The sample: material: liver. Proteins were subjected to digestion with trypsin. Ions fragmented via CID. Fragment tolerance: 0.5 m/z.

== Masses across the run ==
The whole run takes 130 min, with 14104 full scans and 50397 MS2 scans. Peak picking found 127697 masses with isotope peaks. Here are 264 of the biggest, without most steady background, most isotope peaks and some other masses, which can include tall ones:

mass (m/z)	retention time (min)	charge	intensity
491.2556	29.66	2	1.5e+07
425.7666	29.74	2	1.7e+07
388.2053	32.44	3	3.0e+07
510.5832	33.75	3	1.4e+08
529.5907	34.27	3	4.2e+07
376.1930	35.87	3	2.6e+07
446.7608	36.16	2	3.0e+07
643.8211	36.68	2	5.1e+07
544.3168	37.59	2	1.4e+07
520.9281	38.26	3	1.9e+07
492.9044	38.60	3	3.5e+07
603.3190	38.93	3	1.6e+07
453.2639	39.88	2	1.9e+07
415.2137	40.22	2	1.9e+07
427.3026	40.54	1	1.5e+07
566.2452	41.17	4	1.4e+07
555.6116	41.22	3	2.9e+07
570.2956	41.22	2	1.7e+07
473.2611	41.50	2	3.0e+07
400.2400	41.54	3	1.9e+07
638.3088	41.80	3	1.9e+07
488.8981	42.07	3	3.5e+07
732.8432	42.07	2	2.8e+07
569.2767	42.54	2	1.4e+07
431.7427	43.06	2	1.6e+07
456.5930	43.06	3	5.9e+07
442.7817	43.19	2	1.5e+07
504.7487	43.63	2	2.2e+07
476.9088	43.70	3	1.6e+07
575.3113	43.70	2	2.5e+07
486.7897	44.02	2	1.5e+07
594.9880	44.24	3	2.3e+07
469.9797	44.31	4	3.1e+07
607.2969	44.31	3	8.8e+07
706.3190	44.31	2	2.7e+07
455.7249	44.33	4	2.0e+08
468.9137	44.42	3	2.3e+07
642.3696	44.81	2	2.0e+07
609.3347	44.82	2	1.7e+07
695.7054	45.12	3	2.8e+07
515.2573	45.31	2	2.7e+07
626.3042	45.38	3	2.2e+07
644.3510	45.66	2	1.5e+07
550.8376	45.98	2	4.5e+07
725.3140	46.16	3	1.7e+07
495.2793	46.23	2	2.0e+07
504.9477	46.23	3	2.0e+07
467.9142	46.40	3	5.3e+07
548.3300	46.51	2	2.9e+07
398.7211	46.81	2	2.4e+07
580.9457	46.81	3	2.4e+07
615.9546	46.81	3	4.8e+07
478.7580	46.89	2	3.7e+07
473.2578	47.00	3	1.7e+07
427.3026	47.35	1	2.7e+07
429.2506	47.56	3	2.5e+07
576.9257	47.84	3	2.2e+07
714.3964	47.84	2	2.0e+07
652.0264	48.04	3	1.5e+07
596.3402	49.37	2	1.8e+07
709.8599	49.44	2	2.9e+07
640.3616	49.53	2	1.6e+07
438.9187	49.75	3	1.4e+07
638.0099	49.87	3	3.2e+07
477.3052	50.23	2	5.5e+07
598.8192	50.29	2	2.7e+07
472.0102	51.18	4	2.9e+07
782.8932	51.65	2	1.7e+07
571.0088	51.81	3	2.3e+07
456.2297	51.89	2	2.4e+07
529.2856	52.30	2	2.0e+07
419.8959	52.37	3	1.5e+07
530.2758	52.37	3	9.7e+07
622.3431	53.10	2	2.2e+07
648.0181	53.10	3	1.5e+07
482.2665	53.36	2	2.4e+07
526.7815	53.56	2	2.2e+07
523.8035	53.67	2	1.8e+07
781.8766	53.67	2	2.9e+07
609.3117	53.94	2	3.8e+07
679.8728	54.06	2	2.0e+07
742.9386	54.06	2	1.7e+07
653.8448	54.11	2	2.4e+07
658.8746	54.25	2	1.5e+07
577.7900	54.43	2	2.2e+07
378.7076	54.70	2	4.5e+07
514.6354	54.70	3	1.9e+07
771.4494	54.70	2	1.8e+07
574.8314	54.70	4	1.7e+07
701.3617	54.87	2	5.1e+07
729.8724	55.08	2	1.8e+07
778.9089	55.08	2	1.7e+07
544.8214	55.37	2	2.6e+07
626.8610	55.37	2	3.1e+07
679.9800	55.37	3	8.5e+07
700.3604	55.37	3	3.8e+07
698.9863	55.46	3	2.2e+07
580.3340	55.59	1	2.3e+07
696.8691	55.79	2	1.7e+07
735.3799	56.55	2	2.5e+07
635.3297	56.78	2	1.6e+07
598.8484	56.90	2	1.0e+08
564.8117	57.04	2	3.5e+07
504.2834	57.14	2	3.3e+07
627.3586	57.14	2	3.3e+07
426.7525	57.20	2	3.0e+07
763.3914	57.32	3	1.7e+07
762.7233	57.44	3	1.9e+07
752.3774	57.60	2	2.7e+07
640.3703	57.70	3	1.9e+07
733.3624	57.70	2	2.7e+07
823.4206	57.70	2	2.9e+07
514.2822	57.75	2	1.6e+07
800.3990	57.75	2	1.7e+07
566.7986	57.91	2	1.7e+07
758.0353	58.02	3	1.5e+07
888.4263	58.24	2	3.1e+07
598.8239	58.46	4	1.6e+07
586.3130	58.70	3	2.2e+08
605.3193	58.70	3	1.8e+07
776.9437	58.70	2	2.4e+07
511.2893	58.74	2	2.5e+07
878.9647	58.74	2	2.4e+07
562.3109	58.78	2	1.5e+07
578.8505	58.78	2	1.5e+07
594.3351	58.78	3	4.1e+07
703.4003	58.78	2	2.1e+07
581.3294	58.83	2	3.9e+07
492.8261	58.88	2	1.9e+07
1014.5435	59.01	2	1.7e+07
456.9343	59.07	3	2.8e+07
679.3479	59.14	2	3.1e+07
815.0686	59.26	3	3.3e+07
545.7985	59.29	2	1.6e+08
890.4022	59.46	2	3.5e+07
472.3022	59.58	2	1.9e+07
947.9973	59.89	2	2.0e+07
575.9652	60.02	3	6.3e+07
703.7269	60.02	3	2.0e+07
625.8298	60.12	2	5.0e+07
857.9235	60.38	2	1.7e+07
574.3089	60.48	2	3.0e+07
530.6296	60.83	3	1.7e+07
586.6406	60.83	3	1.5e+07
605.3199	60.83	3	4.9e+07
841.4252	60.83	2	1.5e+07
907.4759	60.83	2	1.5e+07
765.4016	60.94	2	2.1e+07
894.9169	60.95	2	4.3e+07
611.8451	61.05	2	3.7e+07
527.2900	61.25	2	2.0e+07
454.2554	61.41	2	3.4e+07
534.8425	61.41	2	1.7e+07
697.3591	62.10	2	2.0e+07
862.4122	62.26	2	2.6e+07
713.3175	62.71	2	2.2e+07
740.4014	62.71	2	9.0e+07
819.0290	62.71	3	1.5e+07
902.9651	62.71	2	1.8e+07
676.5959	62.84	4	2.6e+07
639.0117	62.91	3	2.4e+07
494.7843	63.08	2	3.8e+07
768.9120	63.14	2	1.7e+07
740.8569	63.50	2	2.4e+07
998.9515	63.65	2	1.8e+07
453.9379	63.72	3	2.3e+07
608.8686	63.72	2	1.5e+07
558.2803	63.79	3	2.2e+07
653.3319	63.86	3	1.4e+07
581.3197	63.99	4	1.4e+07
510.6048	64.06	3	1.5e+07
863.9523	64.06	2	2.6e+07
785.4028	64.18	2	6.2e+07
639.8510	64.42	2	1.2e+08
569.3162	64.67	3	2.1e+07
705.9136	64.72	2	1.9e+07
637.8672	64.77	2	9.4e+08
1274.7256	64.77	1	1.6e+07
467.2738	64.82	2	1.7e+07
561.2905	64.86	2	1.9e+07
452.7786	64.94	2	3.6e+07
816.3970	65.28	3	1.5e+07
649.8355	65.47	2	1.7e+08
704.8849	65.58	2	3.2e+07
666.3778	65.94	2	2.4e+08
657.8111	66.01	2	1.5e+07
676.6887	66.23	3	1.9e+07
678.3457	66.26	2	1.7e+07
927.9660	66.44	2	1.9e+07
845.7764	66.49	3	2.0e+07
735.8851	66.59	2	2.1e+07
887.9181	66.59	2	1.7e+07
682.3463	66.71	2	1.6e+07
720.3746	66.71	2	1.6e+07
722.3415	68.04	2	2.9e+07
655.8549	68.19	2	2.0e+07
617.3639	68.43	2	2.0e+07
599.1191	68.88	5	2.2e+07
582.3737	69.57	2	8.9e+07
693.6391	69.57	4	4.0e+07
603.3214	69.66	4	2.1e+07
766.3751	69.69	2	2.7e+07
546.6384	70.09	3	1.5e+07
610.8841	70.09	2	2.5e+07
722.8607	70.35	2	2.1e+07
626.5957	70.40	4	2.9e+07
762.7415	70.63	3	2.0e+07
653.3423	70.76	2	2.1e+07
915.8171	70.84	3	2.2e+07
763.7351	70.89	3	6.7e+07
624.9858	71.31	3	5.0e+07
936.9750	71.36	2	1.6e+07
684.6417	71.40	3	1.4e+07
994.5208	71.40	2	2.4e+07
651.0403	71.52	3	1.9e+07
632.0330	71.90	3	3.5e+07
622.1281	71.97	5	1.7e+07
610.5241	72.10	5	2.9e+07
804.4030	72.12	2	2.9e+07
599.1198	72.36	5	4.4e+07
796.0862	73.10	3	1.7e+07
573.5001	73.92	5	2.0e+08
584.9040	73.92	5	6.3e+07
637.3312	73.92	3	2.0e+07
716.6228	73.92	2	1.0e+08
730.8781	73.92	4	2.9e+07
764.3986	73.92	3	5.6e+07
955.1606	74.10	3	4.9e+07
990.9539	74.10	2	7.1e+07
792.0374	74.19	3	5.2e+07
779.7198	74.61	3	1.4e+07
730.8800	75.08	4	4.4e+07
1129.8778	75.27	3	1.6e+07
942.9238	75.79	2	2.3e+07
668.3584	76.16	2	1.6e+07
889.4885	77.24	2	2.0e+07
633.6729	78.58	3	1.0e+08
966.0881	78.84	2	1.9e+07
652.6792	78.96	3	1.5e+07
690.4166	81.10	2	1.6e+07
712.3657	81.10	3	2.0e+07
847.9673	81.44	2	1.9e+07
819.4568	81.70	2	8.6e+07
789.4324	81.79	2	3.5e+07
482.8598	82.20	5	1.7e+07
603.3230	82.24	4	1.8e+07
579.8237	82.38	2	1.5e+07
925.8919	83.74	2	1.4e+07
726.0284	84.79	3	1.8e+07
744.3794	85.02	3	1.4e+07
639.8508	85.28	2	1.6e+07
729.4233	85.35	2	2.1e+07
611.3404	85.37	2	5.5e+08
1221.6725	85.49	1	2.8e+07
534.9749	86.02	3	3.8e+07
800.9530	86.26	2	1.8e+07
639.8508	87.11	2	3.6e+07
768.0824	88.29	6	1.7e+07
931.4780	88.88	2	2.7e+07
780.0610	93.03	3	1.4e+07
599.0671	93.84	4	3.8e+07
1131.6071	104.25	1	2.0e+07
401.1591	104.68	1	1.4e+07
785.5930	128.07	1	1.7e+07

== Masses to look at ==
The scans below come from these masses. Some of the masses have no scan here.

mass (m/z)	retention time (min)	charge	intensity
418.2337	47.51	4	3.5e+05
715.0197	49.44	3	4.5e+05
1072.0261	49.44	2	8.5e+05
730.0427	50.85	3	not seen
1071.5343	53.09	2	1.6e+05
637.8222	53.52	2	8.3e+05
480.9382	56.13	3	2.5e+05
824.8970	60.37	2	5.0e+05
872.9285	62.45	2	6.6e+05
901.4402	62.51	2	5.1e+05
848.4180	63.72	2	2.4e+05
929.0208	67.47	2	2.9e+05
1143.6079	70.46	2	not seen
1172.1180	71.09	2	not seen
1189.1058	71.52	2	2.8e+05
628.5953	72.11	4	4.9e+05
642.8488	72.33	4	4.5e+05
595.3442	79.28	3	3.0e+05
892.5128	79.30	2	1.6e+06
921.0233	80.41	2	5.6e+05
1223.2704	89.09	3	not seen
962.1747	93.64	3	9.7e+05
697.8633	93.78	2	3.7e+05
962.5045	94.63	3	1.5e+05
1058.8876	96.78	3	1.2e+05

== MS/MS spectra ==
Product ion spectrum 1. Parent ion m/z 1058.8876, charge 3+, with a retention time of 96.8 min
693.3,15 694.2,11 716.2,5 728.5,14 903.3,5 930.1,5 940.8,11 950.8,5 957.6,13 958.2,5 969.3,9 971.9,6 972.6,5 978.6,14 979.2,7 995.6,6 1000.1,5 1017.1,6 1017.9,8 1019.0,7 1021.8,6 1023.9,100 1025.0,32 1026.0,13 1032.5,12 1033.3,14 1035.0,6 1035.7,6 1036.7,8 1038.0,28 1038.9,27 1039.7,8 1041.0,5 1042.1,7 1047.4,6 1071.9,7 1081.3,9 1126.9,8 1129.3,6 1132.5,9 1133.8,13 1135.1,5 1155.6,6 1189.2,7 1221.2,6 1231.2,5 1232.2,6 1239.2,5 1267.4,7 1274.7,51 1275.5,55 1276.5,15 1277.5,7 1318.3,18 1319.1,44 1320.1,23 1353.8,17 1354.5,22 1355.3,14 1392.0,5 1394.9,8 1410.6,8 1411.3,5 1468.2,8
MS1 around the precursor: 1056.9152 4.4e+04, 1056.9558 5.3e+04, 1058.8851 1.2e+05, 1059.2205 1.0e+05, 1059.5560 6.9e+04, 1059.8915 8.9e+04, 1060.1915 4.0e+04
Assignments:
| m/z | ion |
|---|---|
| 693.3 | y6 |
| 1132.5 | y9 |
| 728.5 | y12++ |
| 969.3 | y16++ |
| 1274.7 | y21++ |
| 1318.3 | y22++ |
| 1353.8 | y23++ |
| 1410.6 | y24++ |
| 940.8 | y24+++ |
| 1319.1 | b23++ |
Matches:
1) IEILASPWSQLC(+57.02)SAYPILYYLPGIHNR	strong

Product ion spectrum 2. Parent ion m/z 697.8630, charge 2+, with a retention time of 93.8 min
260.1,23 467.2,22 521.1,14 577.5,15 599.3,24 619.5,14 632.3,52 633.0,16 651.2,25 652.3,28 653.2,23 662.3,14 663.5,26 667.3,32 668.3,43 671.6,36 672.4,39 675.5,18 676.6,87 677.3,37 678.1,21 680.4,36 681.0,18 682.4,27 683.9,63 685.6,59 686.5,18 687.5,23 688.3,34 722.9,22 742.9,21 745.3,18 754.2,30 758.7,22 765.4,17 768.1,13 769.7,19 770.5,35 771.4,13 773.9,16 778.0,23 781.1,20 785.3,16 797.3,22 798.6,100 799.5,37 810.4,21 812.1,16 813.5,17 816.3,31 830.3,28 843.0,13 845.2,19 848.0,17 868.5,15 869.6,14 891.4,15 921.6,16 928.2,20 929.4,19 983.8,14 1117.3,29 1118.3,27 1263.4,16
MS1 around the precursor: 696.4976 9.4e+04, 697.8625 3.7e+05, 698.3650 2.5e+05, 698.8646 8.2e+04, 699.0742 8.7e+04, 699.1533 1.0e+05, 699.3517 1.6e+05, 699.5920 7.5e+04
Assignments:
| m/z | ion |
|---|---|
| 260.1 | y2 |
| 652.3 | y6 |
| 467.2 | b4 |
| 830.3 | b7 |
| 632.3 | b11++ |
| 813.5 | b7-NH3 |
Matches:
1) (-17.03)-QLLEFESFSAKL	very strong

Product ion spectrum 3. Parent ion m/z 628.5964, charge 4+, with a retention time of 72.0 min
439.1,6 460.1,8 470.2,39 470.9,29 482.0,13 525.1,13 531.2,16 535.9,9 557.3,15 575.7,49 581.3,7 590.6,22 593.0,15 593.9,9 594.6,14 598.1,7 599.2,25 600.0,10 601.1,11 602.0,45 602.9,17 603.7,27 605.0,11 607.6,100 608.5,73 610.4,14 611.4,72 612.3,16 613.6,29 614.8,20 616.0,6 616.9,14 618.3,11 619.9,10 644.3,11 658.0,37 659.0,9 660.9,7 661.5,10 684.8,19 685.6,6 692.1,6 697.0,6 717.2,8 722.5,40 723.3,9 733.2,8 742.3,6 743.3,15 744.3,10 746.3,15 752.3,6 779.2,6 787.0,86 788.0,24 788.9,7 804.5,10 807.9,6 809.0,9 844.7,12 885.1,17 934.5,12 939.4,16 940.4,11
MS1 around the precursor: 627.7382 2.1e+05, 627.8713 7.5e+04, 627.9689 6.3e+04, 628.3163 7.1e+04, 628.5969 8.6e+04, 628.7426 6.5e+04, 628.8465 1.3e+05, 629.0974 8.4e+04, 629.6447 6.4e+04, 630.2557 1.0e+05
Assignments:
| m/z | ion |
|---|---|
| 460.1 | y4 |
| 531.2 | y5 |
| 644.3 | y6 |
| 743.3 | y7 |
| 939.4 | y9 |
| 470.2 | y9++ |
| 599.2 | y11++ |
| 658.0 | b11++ |
| 787.0 | b13++ |
| 885.1 | b15++ |
| 934.5 | b16++ |
| 722.5 | b12++ or b19+++ |
| 940.4 | y9 isotope |
Matches:
1) AWRHPDEPVLLEEPVVLALAEK	very strong

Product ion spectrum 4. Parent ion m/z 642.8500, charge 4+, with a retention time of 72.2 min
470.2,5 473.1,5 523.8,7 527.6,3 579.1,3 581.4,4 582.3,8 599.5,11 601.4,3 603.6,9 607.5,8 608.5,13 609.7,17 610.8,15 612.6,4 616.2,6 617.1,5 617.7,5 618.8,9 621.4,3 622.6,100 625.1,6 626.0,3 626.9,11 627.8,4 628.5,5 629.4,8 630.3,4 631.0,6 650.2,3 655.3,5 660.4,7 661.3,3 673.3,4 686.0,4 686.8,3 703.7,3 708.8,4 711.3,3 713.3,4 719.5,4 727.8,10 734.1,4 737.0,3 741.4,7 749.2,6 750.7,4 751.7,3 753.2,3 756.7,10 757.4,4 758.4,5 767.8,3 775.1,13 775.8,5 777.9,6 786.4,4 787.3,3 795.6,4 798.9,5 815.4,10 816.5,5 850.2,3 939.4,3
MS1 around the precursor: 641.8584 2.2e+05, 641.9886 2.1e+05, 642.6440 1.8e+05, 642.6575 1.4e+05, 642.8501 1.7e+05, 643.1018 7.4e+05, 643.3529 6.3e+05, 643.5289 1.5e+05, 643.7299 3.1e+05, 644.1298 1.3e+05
Assignments: no assignments
Matches: no peptide assigned

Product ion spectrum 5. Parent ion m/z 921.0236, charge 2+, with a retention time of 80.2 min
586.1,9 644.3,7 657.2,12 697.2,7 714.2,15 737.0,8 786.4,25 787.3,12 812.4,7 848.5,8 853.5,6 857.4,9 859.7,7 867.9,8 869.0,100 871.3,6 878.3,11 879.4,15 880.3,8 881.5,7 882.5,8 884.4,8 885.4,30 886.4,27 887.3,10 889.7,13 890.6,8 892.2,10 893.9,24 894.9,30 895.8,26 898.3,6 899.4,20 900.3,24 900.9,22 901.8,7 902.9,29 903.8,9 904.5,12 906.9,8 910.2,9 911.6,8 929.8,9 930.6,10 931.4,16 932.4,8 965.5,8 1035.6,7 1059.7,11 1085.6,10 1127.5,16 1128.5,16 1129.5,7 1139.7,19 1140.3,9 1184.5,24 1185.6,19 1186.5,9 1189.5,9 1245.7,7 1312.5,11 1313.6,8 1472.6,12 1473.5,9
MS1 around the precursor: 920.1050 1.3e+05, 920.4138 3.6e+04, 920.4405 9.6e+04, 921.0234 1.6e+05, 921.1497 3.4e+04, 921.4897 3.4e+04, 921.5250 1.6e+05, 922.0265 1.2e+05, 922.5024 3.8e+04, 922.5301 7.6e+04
Assignments:
| m/z | ion |
|---|---|
| 644.3 | y6 |
| 931.4 | y9 |
| 1127.5 | y11 |
| 1184.5 | y12 |
| 1312.5 | y14 |
| 1472.6 | y15 |
| 737.0 | y15++ |
| 786.4 | y16++ |
| 586.1 | b5 |
| 657.2 | b6 |
| 714.2 | b7 |
| 910.2 | b9 |
| 857.4 | y8-NH3 |
| 697.2 | b7-NH3 |
| 932.4 | y9 isotope |
| 1185.6 | y12 isotope |
| 1313.6 | y14 isotope |
| 1473.5 | y15 isotope |
Matches:
1) (+57.02)-VLVC(+57.02)GAGPVGMVTLLVAK	very weak

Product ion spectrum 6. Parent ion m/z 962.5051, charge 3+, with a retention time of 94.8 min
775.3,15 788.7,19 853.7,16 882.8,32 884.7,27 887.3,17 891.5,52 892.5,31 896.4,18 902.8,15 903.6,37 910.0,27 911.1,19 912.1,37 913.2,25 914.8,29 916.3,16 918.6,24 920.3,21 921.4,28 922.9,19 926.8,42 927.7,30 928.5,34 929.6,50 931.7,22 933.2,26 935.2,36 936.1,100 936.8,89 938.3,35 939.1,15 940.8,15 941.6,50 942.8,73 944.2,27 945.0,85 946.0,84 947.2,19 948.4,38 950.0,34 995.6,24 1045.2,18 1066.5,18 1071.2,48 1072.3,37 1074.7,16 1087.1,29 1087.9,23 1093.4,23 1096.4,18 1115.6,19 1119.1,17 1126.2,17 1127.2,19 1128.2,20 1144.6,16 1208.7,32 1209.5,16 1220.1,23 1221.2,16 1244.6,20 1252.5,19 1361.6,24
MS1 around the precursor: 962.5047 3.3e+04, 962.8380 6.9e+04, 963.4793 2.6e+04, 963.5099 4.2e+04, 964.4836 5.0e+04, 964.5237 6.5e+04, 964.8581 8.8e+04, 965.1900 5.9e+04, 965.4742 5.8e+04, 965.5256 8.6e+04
Assignments: no assignments
Matches: no reliable match

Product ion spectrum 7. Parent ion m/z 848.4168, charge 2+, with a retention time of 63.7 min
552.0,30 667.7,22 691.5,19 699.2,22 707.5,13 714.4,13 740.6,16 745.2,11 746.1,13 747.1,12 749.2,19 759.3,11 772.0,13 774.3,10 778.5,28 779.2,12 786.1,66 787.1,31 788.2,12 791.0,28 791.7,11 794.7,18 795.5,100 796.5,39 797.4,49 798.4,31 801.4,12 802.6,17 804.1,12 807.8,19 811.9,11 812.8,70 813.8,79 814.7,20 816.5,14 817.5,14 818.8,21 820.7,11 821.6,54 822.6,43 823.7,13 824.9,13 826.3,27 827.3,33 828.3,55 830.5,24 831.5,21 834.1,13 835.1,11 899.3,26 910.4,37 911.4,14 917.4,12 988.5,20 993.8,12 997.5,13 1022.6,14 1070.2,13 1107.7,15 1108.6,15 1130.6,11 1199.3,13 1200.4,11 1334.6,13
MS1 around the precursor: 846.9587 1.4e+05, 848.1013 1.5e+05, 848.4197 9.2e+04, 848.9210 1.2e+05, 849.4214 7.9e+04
Assignments:
| m/z | ion |
|---|---|
| 552.0 | y4 |
| 699.2 | y5 |
| 786.1 | y6 |
| 899.3 | y7 |
| 1199.3 | y10 |
| 797.4 | b7 |
| 910.4 | b8 |
| 997.5 | b9 |
| 787.1 | y6 isotope |
| 798.4 | b7 isotope |
| 911.4 | b8 isotope |
| 1200.4 | y10 isotope |
Matches:
1) (+57.02)-VIQVSNVLSFC(+57.02)GC(+57.02)R	weak

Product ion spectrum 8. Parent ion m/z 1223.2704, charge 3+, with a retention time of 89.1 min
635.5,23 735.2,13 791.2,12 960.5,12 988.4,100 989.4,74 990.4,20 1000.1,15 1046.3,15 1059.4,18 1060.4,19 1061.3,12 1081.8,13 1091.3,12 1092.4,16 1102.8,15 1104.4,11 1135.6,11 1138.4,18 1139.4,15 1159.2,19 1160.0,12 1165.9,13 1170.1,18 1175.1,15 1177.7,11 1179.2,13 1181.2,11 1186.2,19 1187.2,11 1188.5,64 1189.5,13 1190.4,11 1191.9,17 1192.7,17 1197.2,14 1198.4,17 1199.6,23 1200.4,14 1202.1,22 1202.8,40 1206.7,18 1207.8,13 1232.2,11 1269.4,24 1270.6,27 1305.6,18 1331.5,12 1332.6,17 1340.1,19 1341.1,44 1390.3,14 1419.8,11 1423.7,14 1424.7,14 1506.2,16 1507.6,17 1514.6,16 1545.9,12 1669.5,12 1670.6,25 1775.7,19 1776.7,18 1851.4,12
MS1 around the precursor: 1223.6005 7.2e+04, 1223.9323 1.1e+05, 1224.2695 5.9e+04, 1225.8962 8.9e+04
Assignments:
| m/z | ion |
|---|---|
| 735.2 | y6 |
| 988.4 | y9 |
| 1059.4 | y10 |
| 1269.4 | y12 |
| 635.5 | y12++ |
| 1000.1 | y18++ |
| 1081.8 | y19++ |
| 1188.5 | y22++ |
| 1670.6 | y31++ |
| 1091.3 | b10 |
| 1669.5 | b16 |
| 1135.6 | b21++ |
| 1341.1 | b25++ |
| 989.4 | y9 isotope |
Matches:
1) NTIFTNVAETSDGGVYWEGIDEPLAPGVTITSWK	strong

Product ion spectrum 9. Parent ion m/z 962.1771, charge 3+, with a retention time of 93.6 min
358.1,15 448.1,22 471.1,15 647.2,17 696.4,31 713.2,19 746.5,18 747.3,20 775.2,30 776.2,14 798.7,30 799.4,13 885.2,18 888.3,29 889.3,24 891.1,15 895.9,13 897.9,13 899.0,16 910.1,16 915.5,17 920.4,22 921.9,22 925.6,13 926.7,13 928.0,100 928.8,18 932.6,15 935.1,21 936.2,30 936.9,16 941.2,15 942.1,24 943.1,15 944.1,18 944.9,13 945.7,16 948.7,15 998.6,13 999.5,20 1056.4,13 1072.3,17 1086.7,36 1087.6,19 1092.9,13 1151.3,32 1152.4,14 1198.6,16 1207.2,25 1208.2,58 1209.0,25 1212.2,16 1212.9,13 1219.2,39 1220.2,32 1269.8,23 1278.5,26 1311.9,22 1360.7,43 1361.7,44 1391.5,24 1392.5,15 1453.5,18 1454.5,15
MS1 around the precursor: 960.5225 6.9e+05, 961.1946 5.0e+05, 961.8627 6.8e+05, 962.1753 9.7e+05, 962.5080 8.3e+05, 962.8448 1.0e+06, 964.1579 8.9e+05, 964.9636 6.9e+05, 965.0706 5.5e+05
Assignments:
| m/z | ion |
|---|---|
| 448.1 | y4 |
| 647.2 | y6 |
| 775.2 | y7 |
| 888.3 | y8 |
| 1072.3 | y10 |
| 1086.7 | y21++ |
| 1151.3 | y22++ |
| 358.1 | b3 |
| 471.1 | b4 |
| 713.2 | b6 |
| 1453.5 | b13 |
| 1219.2 | b23++ |
| 1269.8 | b24++ |
| 897.9 | b17-H2O++ |
| 1360.7 | b26-H2O++ |
| 999.5 | b9 or b19++ |
| 776.2 | y7 isotope |
| 1454.5 | b13 isotope |
Matches:
1) DELILEGNDIELVSNSAALIQQATTVK	strong

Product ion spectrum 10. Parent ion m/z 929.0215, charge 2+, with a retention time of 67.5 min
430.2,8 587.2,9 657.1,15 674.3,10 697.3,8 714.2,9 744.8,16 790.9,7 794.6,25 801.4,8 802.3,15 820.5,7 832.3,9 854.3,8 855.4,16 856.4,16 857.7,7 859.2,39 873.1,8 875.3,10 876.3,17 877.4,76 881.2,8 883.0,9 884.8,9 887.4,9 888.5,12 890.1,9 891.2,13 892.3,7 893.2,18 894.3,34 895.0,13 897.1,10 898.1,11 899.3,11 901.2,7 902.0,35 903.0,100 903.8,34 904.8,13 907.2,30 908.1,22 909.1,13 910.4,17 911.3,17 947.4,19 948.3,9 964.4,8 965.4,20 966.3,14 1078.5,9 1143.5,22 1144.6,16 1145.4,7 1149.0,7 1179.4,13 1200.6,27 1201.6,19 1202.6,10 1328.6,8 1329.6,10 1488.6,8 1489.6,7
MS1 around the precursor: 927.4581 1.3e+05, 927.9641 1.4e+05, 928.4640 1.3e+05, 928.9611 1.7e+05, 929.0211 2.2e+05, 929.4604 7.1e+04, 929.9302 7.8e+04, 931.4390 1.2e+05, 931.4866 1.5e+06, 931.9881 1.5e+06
Assignments:
| m/z | ion |
|---|---|
| 430.2 | y4 |
| 947.4 | y9 |
| 1143.5 | y11 |
| 1200.6 | y12 |
| 1328.6 | y14 |
| 1488.6 | y15 |
| 744.8 | y15++ |
| 794.6 | y16++ |
| 657.1 | b6 |
| 714.2 | b7 |
| 910.4 | b9 |
| 948.3 | y9 isotope |
| 1144.6 | y11 isotope |
| 1201.6 | y12 isotope |
| 1489.6 | y15 isotope |
Matches:
1) (+57.02)-VLVC(+57.02)GAGPVGM(+15.99)VTLLVAK	very weak

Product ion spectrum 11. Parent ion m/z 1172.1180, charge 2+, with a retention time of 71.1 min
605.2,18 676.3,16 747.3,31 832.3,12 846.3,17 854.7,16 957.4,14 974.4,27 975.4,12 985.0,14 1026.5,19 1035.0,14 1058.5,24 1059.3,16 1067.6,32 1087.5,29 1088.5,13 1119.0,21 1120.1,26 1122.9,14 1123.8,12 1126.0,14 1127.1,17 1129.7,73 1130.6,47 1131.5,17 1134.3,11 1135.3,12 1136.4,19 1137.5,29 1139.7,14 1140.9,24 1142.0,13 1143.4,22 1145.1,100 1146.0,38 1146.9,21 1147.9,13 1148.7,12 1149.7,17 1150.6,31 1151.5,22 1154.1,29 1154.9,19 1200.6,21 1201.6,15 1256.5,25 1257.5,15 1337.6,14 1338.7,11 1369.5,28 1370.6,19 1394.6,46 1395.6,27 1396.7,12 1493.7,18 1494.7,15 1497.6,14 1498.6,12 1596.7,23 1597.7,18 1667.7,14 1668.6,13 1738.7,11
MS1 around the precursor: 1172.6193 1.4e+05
Assignments:
| m/z | ion |
|---|---|
| 605.2 | y6 |
| 676.3 | y7 |
| 747.3 | y8 |
| 846.3 | y9 |
| 974.4 | y10 |
| 1087.5 | y11 |
| 1200.6 | y12 |
| 1337.6 | y13 |
| 1394.6 | y14 |
| 1493.7 | y15 |
| 985.0 | y20++ |
| 1058.5 | y21++ |
| 1143.4 | b11 |
| 1256.5 | b12 |
| 1369.5 | b13 |
| 1497.6 | b14 |
| 1596.7 | b15 |
| 1667.7 | b16 |
| 1738.7 | b17 |
| 957.4 | y10-NH3 |
| 832.3 | b8-H2O |
| 975.4 | y10 isotope |
| 1088.5 | y11 isotope |
| 1201.6 | y12 isotope |
| 1257.5 | b12 isotope |
| 1338.7 | y13 isotope |
| 1370.6 | b13 isotope |
| 1395.6 | y14 isotope |
| 1494.7 | y15 isotope |
| 1498.6 | b14 isotope |
| 1597.7 | b15 isotope |
| 1668.6 | b16 isotope |
Matches:
1) (+57.02)-VAFTGSTEVGHLIQVAAGSSNLK	weak

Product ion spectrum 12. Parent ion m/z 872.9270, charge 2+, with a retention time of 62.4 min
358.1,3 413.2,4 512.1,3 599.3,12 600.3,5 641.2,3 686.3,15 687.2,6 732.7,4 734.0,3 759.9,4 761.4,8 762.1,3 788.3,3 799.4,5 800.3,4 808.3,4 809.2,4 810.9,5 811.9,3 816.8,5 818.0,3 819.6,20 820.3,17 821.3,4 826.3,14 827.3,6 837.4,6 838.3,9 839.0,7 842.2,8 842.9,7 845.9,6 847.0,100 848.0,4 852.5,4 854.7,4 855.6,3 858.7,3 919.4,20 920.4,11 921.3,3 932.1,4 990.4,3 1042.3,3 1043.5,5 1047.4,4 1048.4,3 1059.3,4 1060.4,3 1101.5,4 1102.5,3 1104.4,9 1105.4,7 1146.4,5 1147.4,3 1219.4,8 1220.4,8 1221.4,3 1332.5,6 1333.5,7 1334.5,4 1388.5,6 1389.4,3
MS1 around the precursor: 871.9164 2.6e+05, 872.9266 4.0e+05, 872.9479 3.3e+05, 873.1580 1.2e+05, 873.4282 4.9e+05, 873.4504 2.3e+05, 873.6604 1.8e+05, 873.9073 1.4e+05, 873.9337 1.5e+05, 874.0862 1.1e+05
Assignments:
| m/z | ion |
|---|---|
| 512.1 | y4 |
| 919.4 | y7 |
| 990.4 | y8 |
| 1047.4 | y9 |
| 1104.4 | y10 |
| 1219.4 | y11 |
| 1332.5 | y12 |
| 413.2 | b4 |
| 641.2 | b6 |
| 826.3 | b9 |
| 1334.5 | b13 |
| 808.3 | b9-H2O |
| 809.2 | b9-NH3 |
| 827.3 | b9 isotope |
| 920.4 | y7 isotope |
| 1048.4 | y9 isotope |
| 1105.4 | y10 isotope |
| 1333.5 | y12 isotope |
Matches:
1) GQNILDGGAPFYTTYK	strong

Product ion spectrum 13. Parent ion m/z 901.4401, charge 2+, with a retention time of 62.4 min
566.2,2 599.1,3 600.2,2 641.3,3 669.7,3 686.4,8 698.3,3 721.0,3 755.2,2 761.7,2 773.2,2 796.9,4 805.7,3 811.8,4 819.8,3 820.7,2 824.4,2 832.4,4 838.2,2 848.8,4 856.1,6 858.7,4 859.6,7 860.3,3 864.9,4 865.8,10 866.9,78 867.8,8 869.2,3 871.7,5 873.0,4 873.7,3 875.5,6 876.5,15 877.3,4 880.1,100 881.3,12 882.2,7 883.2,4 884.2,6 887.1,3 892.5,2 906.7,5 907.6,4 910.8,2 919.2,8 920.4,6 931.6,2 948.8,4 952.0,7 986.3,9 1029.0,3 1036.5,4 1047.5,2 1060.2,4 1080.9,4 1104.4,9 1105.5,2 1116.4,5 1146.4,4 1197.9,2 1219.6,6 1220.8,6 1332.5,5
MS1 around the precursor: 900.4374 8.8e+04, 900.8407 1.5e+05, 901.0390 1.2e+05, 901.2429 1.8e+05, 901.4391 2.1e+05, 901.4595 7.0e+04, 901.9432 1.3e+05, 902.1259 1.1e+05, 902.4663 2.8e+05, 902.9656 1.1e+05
Assignments:
| m/z | ion |
|---|---|
| 919.2 | y7 |
| 1047.5 | y9 |
| 1104.4 | y10 |
| 1332.5 | y12 |
| 698.3 | b6 |
| 755.2 | b7 |
| 566.2 | b5-NH3 |
| 920.4 | y7 isotope |
| 1105.5 | y10 isotope |
Matches:
1) (+57.02)-GQNILDGGAPFYTTYK	very weak

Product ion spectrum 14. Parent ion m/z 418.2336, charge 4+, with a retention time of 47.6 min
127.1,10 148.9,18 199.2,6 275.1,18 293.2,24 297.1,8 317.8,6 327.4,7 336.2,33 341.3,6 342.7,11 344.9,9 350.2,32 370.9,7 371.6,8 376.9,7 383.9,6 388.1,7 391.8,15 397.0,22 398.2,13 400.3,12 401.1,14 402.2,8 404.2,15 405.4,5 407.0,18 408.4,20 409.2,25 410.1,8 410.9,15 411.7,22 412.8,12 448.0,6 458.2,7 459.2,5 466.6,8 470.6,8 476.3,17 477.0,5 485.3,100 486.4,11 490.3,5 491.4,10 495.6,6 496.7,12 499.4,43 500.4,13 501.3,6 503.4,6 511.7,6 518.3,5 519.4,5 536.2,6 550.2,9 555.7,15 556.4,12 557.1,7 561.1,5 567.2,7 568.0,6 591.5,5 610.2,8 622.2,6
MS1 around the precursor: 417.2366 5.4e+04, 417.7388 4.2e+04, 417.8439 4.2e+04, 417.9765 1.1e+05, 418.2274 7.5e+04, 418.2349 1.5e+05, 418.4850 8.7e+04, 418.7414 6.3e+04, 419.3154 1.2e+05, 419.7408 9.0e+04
Assignments:
| m/z | ion |
|---|---|
| 336.2 | b6++ |
| 199.2 | a2 |
Matches:
1) LLDSELADALGGLLNR	moderate

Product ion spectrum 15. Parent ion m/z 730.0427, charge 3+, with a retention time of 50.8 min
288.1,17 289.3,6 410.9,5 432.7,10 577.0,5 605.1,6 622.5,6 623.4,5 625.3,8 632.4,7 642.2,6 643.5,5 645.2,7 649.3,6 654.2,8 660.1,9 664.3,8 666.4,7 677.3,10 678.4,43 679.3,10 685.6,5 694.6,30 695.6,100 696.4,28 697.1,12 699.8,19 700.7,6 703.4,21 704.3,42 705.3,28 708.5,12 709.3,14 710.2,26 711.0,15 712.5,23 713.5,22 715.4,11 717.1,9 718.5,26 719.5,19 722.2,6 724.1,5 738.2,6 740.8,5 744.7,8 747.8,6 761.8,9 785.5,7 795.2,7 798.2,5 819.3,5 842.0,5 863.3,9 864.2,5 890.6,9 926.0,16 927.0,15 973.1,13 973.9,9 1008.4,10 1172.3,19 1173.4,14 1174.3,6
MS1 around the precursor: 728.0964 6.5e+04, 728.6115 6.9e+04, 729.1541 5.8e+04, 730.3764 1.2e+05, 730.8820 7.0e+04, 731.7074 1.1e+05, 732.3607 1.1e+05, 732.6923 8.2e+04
Assignments:
| m/z | ion |
|---|---|
| 666.4 | y5 |
| 677.3 | b6 |
| 654.2 | b12++ |
| 761.8 | b14++ |
| 890.6 | b16++ |
| 926.0 | b17++ |
| 724.1 | parent-H2O+++ |
Matches:
1) (+57.02)-AVRPPVPAVDFTNTQEAYR	very weak

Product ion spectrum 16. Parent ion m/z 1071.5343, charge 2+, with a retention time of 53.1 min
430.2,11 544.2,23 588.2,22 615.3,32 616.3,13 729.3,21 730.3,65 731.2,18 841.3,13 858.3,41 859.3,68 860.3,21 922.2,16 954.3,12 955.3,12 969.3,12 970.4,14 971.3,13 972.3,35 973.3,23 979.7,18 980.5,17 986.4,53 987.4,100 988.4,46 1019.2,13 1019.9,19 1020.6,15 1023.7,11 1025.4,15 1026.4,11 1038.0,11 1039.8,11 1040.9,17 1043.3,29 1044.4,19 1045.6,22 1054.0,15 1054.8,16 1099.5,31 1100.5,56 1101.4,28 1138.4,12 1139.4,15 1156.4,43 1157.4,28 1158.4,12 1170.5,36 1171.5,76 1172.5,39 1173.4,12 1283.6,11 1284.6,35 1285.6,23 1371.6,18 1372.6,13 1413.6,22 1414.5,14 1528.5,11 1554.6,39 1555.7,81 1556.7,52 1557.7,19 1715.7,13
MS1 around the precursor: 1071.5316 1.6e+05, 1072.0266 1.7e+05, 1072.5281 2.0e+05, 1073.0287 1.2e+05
Assignments:
| m/z | ion |
|---|---|
| 430.2 | y4 |
| 544.2 | y5 |
| 615.3 | y6 |
| 729.3 | y7 |
| 858.3 | y8 |
| 986.4 | y9 |
| 1099.5 | y10 |
| 1170.5 | y11 |
| 1283.6 | y12 |
| 1554.6 | y15 |
| 979.7 | y18++ |
| 588.2 | b5 |
| 859.3 | b8 |
| 972.3 | b9 |
| 1043.3 | b10 |
| 1156.4 | b11 |
| 1284.6 | b12 |
| 1413.6 | b13 |
| 969.3 | y9-NH3 |
| 970.4 | y18-H2O++ |
| 954.3 | b9-H2O |
| 955.3 | b9-NH3 |
| 1025.4 | b10-H2O |
| 1138.4 | b11-H2O |
| 1139.4 | b11-NH3 |
| 841.3 | b8-H2O or y8-NH3 |
| 616.3 | y6 isotope |
| 860.3 | b8 isotope |
| 973.3 | b9 isotope |
| 1044.4 | b10 isotope |
| 1157.4 | b11 isotope |
| 1285.6 | b12 isotope |
| 1414.5 | b13 isotope |
Matches:
1) IADQC(+57.02)PSSLAIQENANALAR	very strong

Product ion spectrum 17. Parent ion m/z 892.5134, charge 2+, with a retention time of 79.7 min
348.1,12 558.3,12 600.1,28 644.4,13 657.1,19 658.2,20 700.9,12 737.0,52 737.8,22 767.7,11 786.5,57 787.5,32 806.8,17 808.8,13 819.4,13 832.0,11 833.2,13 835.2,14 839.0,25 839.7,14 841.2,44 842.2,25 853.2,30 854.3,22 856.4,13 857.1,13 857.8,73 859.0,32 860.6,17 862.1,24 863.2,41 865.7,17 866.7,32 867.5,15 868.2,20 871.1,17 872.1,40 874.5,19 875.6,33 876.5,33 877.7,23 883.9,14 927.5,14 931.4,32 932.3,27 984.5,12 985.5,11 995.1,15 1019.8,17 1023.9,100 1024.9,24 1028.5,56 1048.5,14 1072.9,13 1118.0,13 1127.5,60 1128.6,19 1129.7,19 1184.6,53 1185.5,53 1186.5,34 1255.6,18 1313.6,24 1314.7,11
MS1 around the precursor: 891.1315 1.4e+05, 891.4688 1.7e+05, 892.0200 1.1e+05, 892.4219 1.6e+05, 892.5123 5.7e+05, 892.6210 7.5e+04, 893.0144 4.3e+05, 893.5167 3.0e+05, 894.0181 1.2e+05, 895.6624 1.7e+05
Assignments:
| m/z | ion |
|---|---|
| 931.4 | y9 |
| 1127.5 | y11 |
| 1184.6 | y12 |
| 1255.6 | y13 |
| 737.0 | y15++ |
| 786.5 | y16++ |
| 600.1 | b6 |
| 657.1 | b7 |
| 853.2 | b9 |
| 856.4 | y8-H2O |
| 835.2 | b9-H2O |
| 1128.6 | y11 isotope |
Matches:
1) VLVC(+57.02)GAGPVGMVTLLVAK	strong

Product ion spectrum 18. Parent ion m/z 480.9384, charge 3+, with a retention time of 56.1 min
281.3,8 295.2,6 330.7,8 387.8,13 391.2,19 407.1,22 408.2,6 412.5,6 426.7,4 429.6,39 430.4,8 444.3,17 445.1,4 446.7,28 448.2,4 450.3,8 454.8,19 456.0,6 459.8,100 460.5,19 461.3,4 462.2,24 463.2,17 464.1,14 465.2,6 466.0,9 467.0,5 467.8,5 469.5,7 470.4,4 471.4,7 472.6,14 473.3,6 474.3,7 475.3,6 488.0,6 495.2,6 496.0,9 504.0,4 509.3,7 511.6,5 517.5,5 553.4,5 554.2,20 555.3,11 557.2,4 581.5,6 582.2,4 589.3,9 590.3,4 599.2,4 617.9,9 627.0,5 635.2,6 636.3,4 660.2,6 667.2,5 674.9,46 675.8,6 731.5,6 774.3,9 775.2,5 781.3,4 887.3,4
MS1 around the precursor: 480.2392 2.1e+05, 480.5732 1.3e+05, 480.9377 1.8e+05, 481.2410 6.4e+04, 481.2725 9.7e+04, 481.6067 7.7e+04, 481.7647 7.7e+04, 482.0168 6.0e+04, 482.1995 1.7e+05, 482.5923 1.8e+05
Assignments:
| m/z | ion |
|---|---|
| 407.1 | y3 |
| 554.2 | y4 |
| 667.2 | y5 |
| 781.3 | y6 |
| 391.2 | y6++ |
| 426.7 | y7++ |
| 589.3 | b4 |
| 660.2 | b5 |
| 774.3 | b6 |
| 387.8 | b6++ |
| 887.3 | b7 |
| 444.3 | b7++ |
| 462.2 | a3 |
| 408.2 | y3 isotope |
| 590.3 | b4 isotope |
| 775.2 | b6 isotope |
Matches:
1) (+57.02)-LRYVANLFPYK	moderate

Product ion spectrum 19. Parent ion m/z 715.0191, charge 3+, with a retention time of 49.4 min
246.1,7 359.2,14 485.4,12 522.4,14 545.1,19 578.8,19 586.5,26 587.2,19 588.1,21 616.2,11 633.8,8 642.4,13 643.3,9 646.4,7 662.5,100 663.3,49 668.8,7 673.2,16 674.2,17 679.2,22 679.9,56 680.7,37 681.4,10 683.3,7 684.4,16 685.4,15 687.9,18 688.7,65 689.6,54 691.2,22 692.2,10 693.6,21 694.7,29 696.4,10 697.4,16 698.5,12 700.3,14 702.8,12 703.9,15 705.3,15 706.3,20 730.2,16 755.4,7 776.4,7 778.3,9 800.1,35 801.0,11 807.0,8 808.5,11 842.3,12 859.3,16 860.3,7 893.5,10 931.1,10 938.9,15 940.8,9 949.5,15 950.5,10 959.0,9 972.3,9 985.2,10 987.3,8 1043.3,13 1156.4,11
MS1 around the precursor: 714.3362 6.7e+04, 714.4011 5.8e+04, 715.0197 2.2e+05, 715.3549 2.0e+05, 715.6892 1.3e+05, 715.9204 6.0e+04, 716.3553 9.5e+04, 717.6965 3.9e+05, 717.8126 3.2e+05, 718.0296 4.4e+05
Compared with scan 16, this peptide measures about 0.98 Da heavier. The peaks in common include that scan's b5, b9, b10 and b11.
Assignments:
| m/z | ion |
|---|---|
| 246.1 | y2 |
| 359.2 | y3 |
| 545.1 | y5 |
| 616.2 | y6 |
| 730.2 | y7 |
| 987.3 | y9 |
| 586.5 | y11++ |
| 778.3 | y15++ |
| 588.1 | b5 |
| 972.3 | b9 |
| 1043.3 | b10 |
| 522.4 | b10++ |
| 1156.4 | b11 |
| 578.8 | b11++ |
| 800.1 | b15++ |
| 949.5 | b18++ |
| 985.2 | b19++ |
| 842.3 | y8-NH3 or b8-NH3 |
| 859.3 | y8 or b8 |
Matches:
1) IADQC(+57.02)PSSLAIQENAN(+0.98)ALAR	strong

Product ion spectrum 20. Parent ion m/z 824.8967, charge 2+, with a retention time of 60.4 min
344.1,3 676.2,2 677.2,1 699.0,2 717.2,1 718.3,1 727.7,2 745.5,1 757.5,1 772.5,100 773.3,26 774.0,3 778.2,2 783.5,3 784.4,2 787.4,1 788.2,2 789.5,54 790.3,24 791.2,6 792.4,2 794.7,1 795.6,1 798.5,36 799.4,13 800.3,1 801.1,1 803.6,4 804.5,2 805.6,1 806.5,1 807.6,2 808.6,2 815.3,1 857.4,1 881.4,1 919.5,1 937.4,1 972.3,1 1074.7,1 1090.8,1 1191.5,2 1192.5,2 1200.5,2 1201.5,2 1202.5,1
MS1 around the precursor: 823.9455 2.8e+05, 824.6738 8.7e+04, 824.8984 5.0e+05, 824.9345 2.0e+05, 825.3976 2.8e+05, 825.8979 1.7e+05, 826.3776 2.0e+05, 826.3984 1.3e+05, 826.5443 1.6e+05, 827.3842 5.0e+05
Assignments:
| m/z | ion |
|---|---|
| 676.2 | y6 |
| 789.5 | y7 |
| 1200.5 | b11-NH3 |
| 772.5 | y7-NH3 or b7-NH3 |
| 677.2 | y6 isotope |
| 790.3 | y7 isotope |
| 1201.5 | b11-NH3 isotope |
Matches:
1) NLTEEMAALDESVAR	weak

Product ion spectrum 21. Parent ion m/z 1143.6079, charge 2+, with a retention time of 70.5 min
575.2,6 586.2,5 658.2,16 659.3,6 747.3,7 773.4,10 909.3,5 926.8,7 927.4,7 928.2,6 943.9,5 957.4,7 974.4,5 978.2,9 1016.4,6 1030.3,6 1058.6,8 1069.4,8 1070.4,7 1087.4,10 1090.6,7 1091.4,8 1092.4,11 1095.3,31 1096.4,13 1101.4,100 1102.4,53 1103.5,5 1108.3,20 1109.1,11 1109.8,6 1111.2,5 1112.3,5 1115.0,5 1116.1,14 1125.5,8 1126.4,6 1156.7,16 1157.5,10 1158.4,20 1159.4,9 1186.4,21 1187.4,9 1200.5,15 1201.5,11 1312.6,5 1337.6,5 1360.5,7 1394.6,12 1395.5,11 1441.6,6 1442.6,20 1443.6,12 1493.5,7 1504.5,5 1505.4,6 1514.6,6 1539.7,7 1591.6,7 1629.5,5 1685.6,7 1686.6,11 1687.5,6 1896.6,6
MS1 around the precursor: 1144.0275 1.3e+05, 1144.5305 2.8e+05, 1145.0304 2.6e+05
Assignments:
| m/z | ion |
|---|---|
| 747.3 | y8 |
| 974.4 | y10 |
| 1087.4 | y11 |
| 1200.5 | y12 |
| 1337.6 | y13 |
| 1394.6 | y14 |
| 1493.5 | y15 |
| 1312.6 | b13 |
| 1539.7 | b15 |
| 658.2 | y7-H2O |
| 957.4 | y10-NH3 |
| 1069.4 | y11-H2O or b11-NH3 |
| 1201.5 | y12 isotope |
| 1395.5 | y14 isotope |
Matches:
1) VAFTGSTEVGHLIQVAAGSSNLK	strong

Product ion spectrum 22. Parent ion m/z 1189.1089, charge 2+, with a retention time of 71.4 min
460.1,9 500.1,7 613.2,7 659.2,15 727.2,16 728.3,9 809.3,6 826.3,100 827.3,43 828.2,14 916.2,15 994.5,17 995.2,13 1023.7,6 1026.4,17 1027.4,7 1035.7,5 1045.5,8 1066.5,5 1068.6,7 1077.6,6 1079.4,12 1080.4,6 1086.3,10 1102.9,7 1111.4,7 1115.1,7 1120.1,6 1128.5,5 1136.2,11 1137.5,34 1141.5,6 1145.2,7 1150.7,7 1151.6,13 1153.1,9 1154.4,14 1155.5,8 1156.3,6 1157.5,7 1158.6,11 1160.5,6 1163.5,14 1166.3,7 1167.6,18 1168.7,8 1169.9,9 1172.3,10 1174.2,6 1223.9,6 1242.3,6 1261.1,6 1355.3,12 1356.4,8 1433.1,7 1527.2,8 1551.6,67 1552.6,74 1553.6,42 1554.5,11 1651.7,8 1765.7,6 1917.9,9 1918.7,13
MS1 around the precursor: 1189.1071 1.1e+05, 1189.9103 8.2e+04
Assignments:
| m/z | ion |
|---|---|
| 460.1 | y4 |
| 659.2 | y6 |
| 916.2 | y9 |
| 1079.4 | y10 |
| 1551.6 | y14 |
| 1068.6 | y19++ |
| 500.1 | b4 |
| 613.2 | b5 |
| 727.2 | b6 |
| 826.3 | b7 |
| 1917.9 | b17 |
| 809.3 | b7-NH3 |
| 1167.6 | b10-H2O |
| 994.5 | a9 |
| 1157.5 | a10 |
| 728.3 | b6 isotope |
| 827.3 | b7 isotope |
| 1080.4 | y10 isotope |
| 1168.7 | b10-H2O isotope |
| 1552.6 | y14 isotope |
Matches:
1) (+57.02)-LAEELNVPVYLYGEAAQTPSR	moderate

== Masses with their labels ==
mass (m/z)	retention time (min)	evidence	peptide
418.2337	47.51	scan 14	LLDSELADALGGLLNR (uncertain)
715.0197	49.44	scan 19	IADQC(+57.02)PSSLAIQENAN(+0.98)ALAR
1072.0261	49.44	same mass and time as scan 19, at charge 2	IADQC(+57.02)PSSLAIQENAN(+0.98)ALAR
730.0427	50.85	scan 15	(+57.02)-AVRPPVPAVDFTNTQEAYR (only a guess)
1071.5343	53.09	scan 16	IADQC(+57.02)PSSLAIQENANALAR
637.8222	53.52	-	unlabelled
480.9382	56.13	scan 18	(+57.02)-LRYVANLFPYK (uncertain)
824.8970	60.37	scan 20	NLTEEMAALDESVAR (only a guess)
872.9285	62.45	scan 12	GQNILDGGAPFYTTYK
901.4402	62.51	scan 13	(+57.02)-GQNILDGGAPFYTTYK (only a guess)
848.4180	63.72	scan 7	(+57.02)-VIQVSNVLSFC(+57.02)GC(+57.02)R (only a guess)
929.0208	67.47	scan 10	(+57.02)-VLVC(+57.02)GAGPVGM(+15.99)VTLLVAK (only a guess)
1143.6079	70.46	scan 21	VAFTGSTEVGHLIQVAAGSSNLK
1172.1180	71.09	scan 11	(+57.02)-VAFTGSTEVGHLIQVAAGSSNLK (uncertain)
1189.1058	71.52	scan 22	(+57.02)-LAEELNVPVYLYGEAAQTPSR (uncertain)
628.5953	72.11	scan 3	AWRHPDEPVLLEEPVVLALAEK
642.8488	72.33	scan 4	unlabelled
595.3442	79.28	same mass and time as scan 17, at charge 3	VLVC(+57.02)GAGPVGMVTLLVAK
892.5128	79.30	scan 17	VLVC(+57.02)GAGPVGMVTLLVAK
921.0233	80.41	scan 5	(+57.02)-VLVC(+57.02)GAGPVGMVTLLVAK (only a guess)
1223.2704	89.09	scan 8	NTIFTNVAETSDGGVYWEGIDEPLAPGVTITSWK
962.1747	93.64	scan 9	DELILEGNDIELVSNSAALIQQATTVK
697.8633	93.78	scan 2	(-17.03)-QLLEFESFSAKL
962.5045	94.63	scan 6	unlabelled
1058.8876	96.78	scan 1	IEILASPWSQLC(+57.02)SAYPILYYLPGIHNR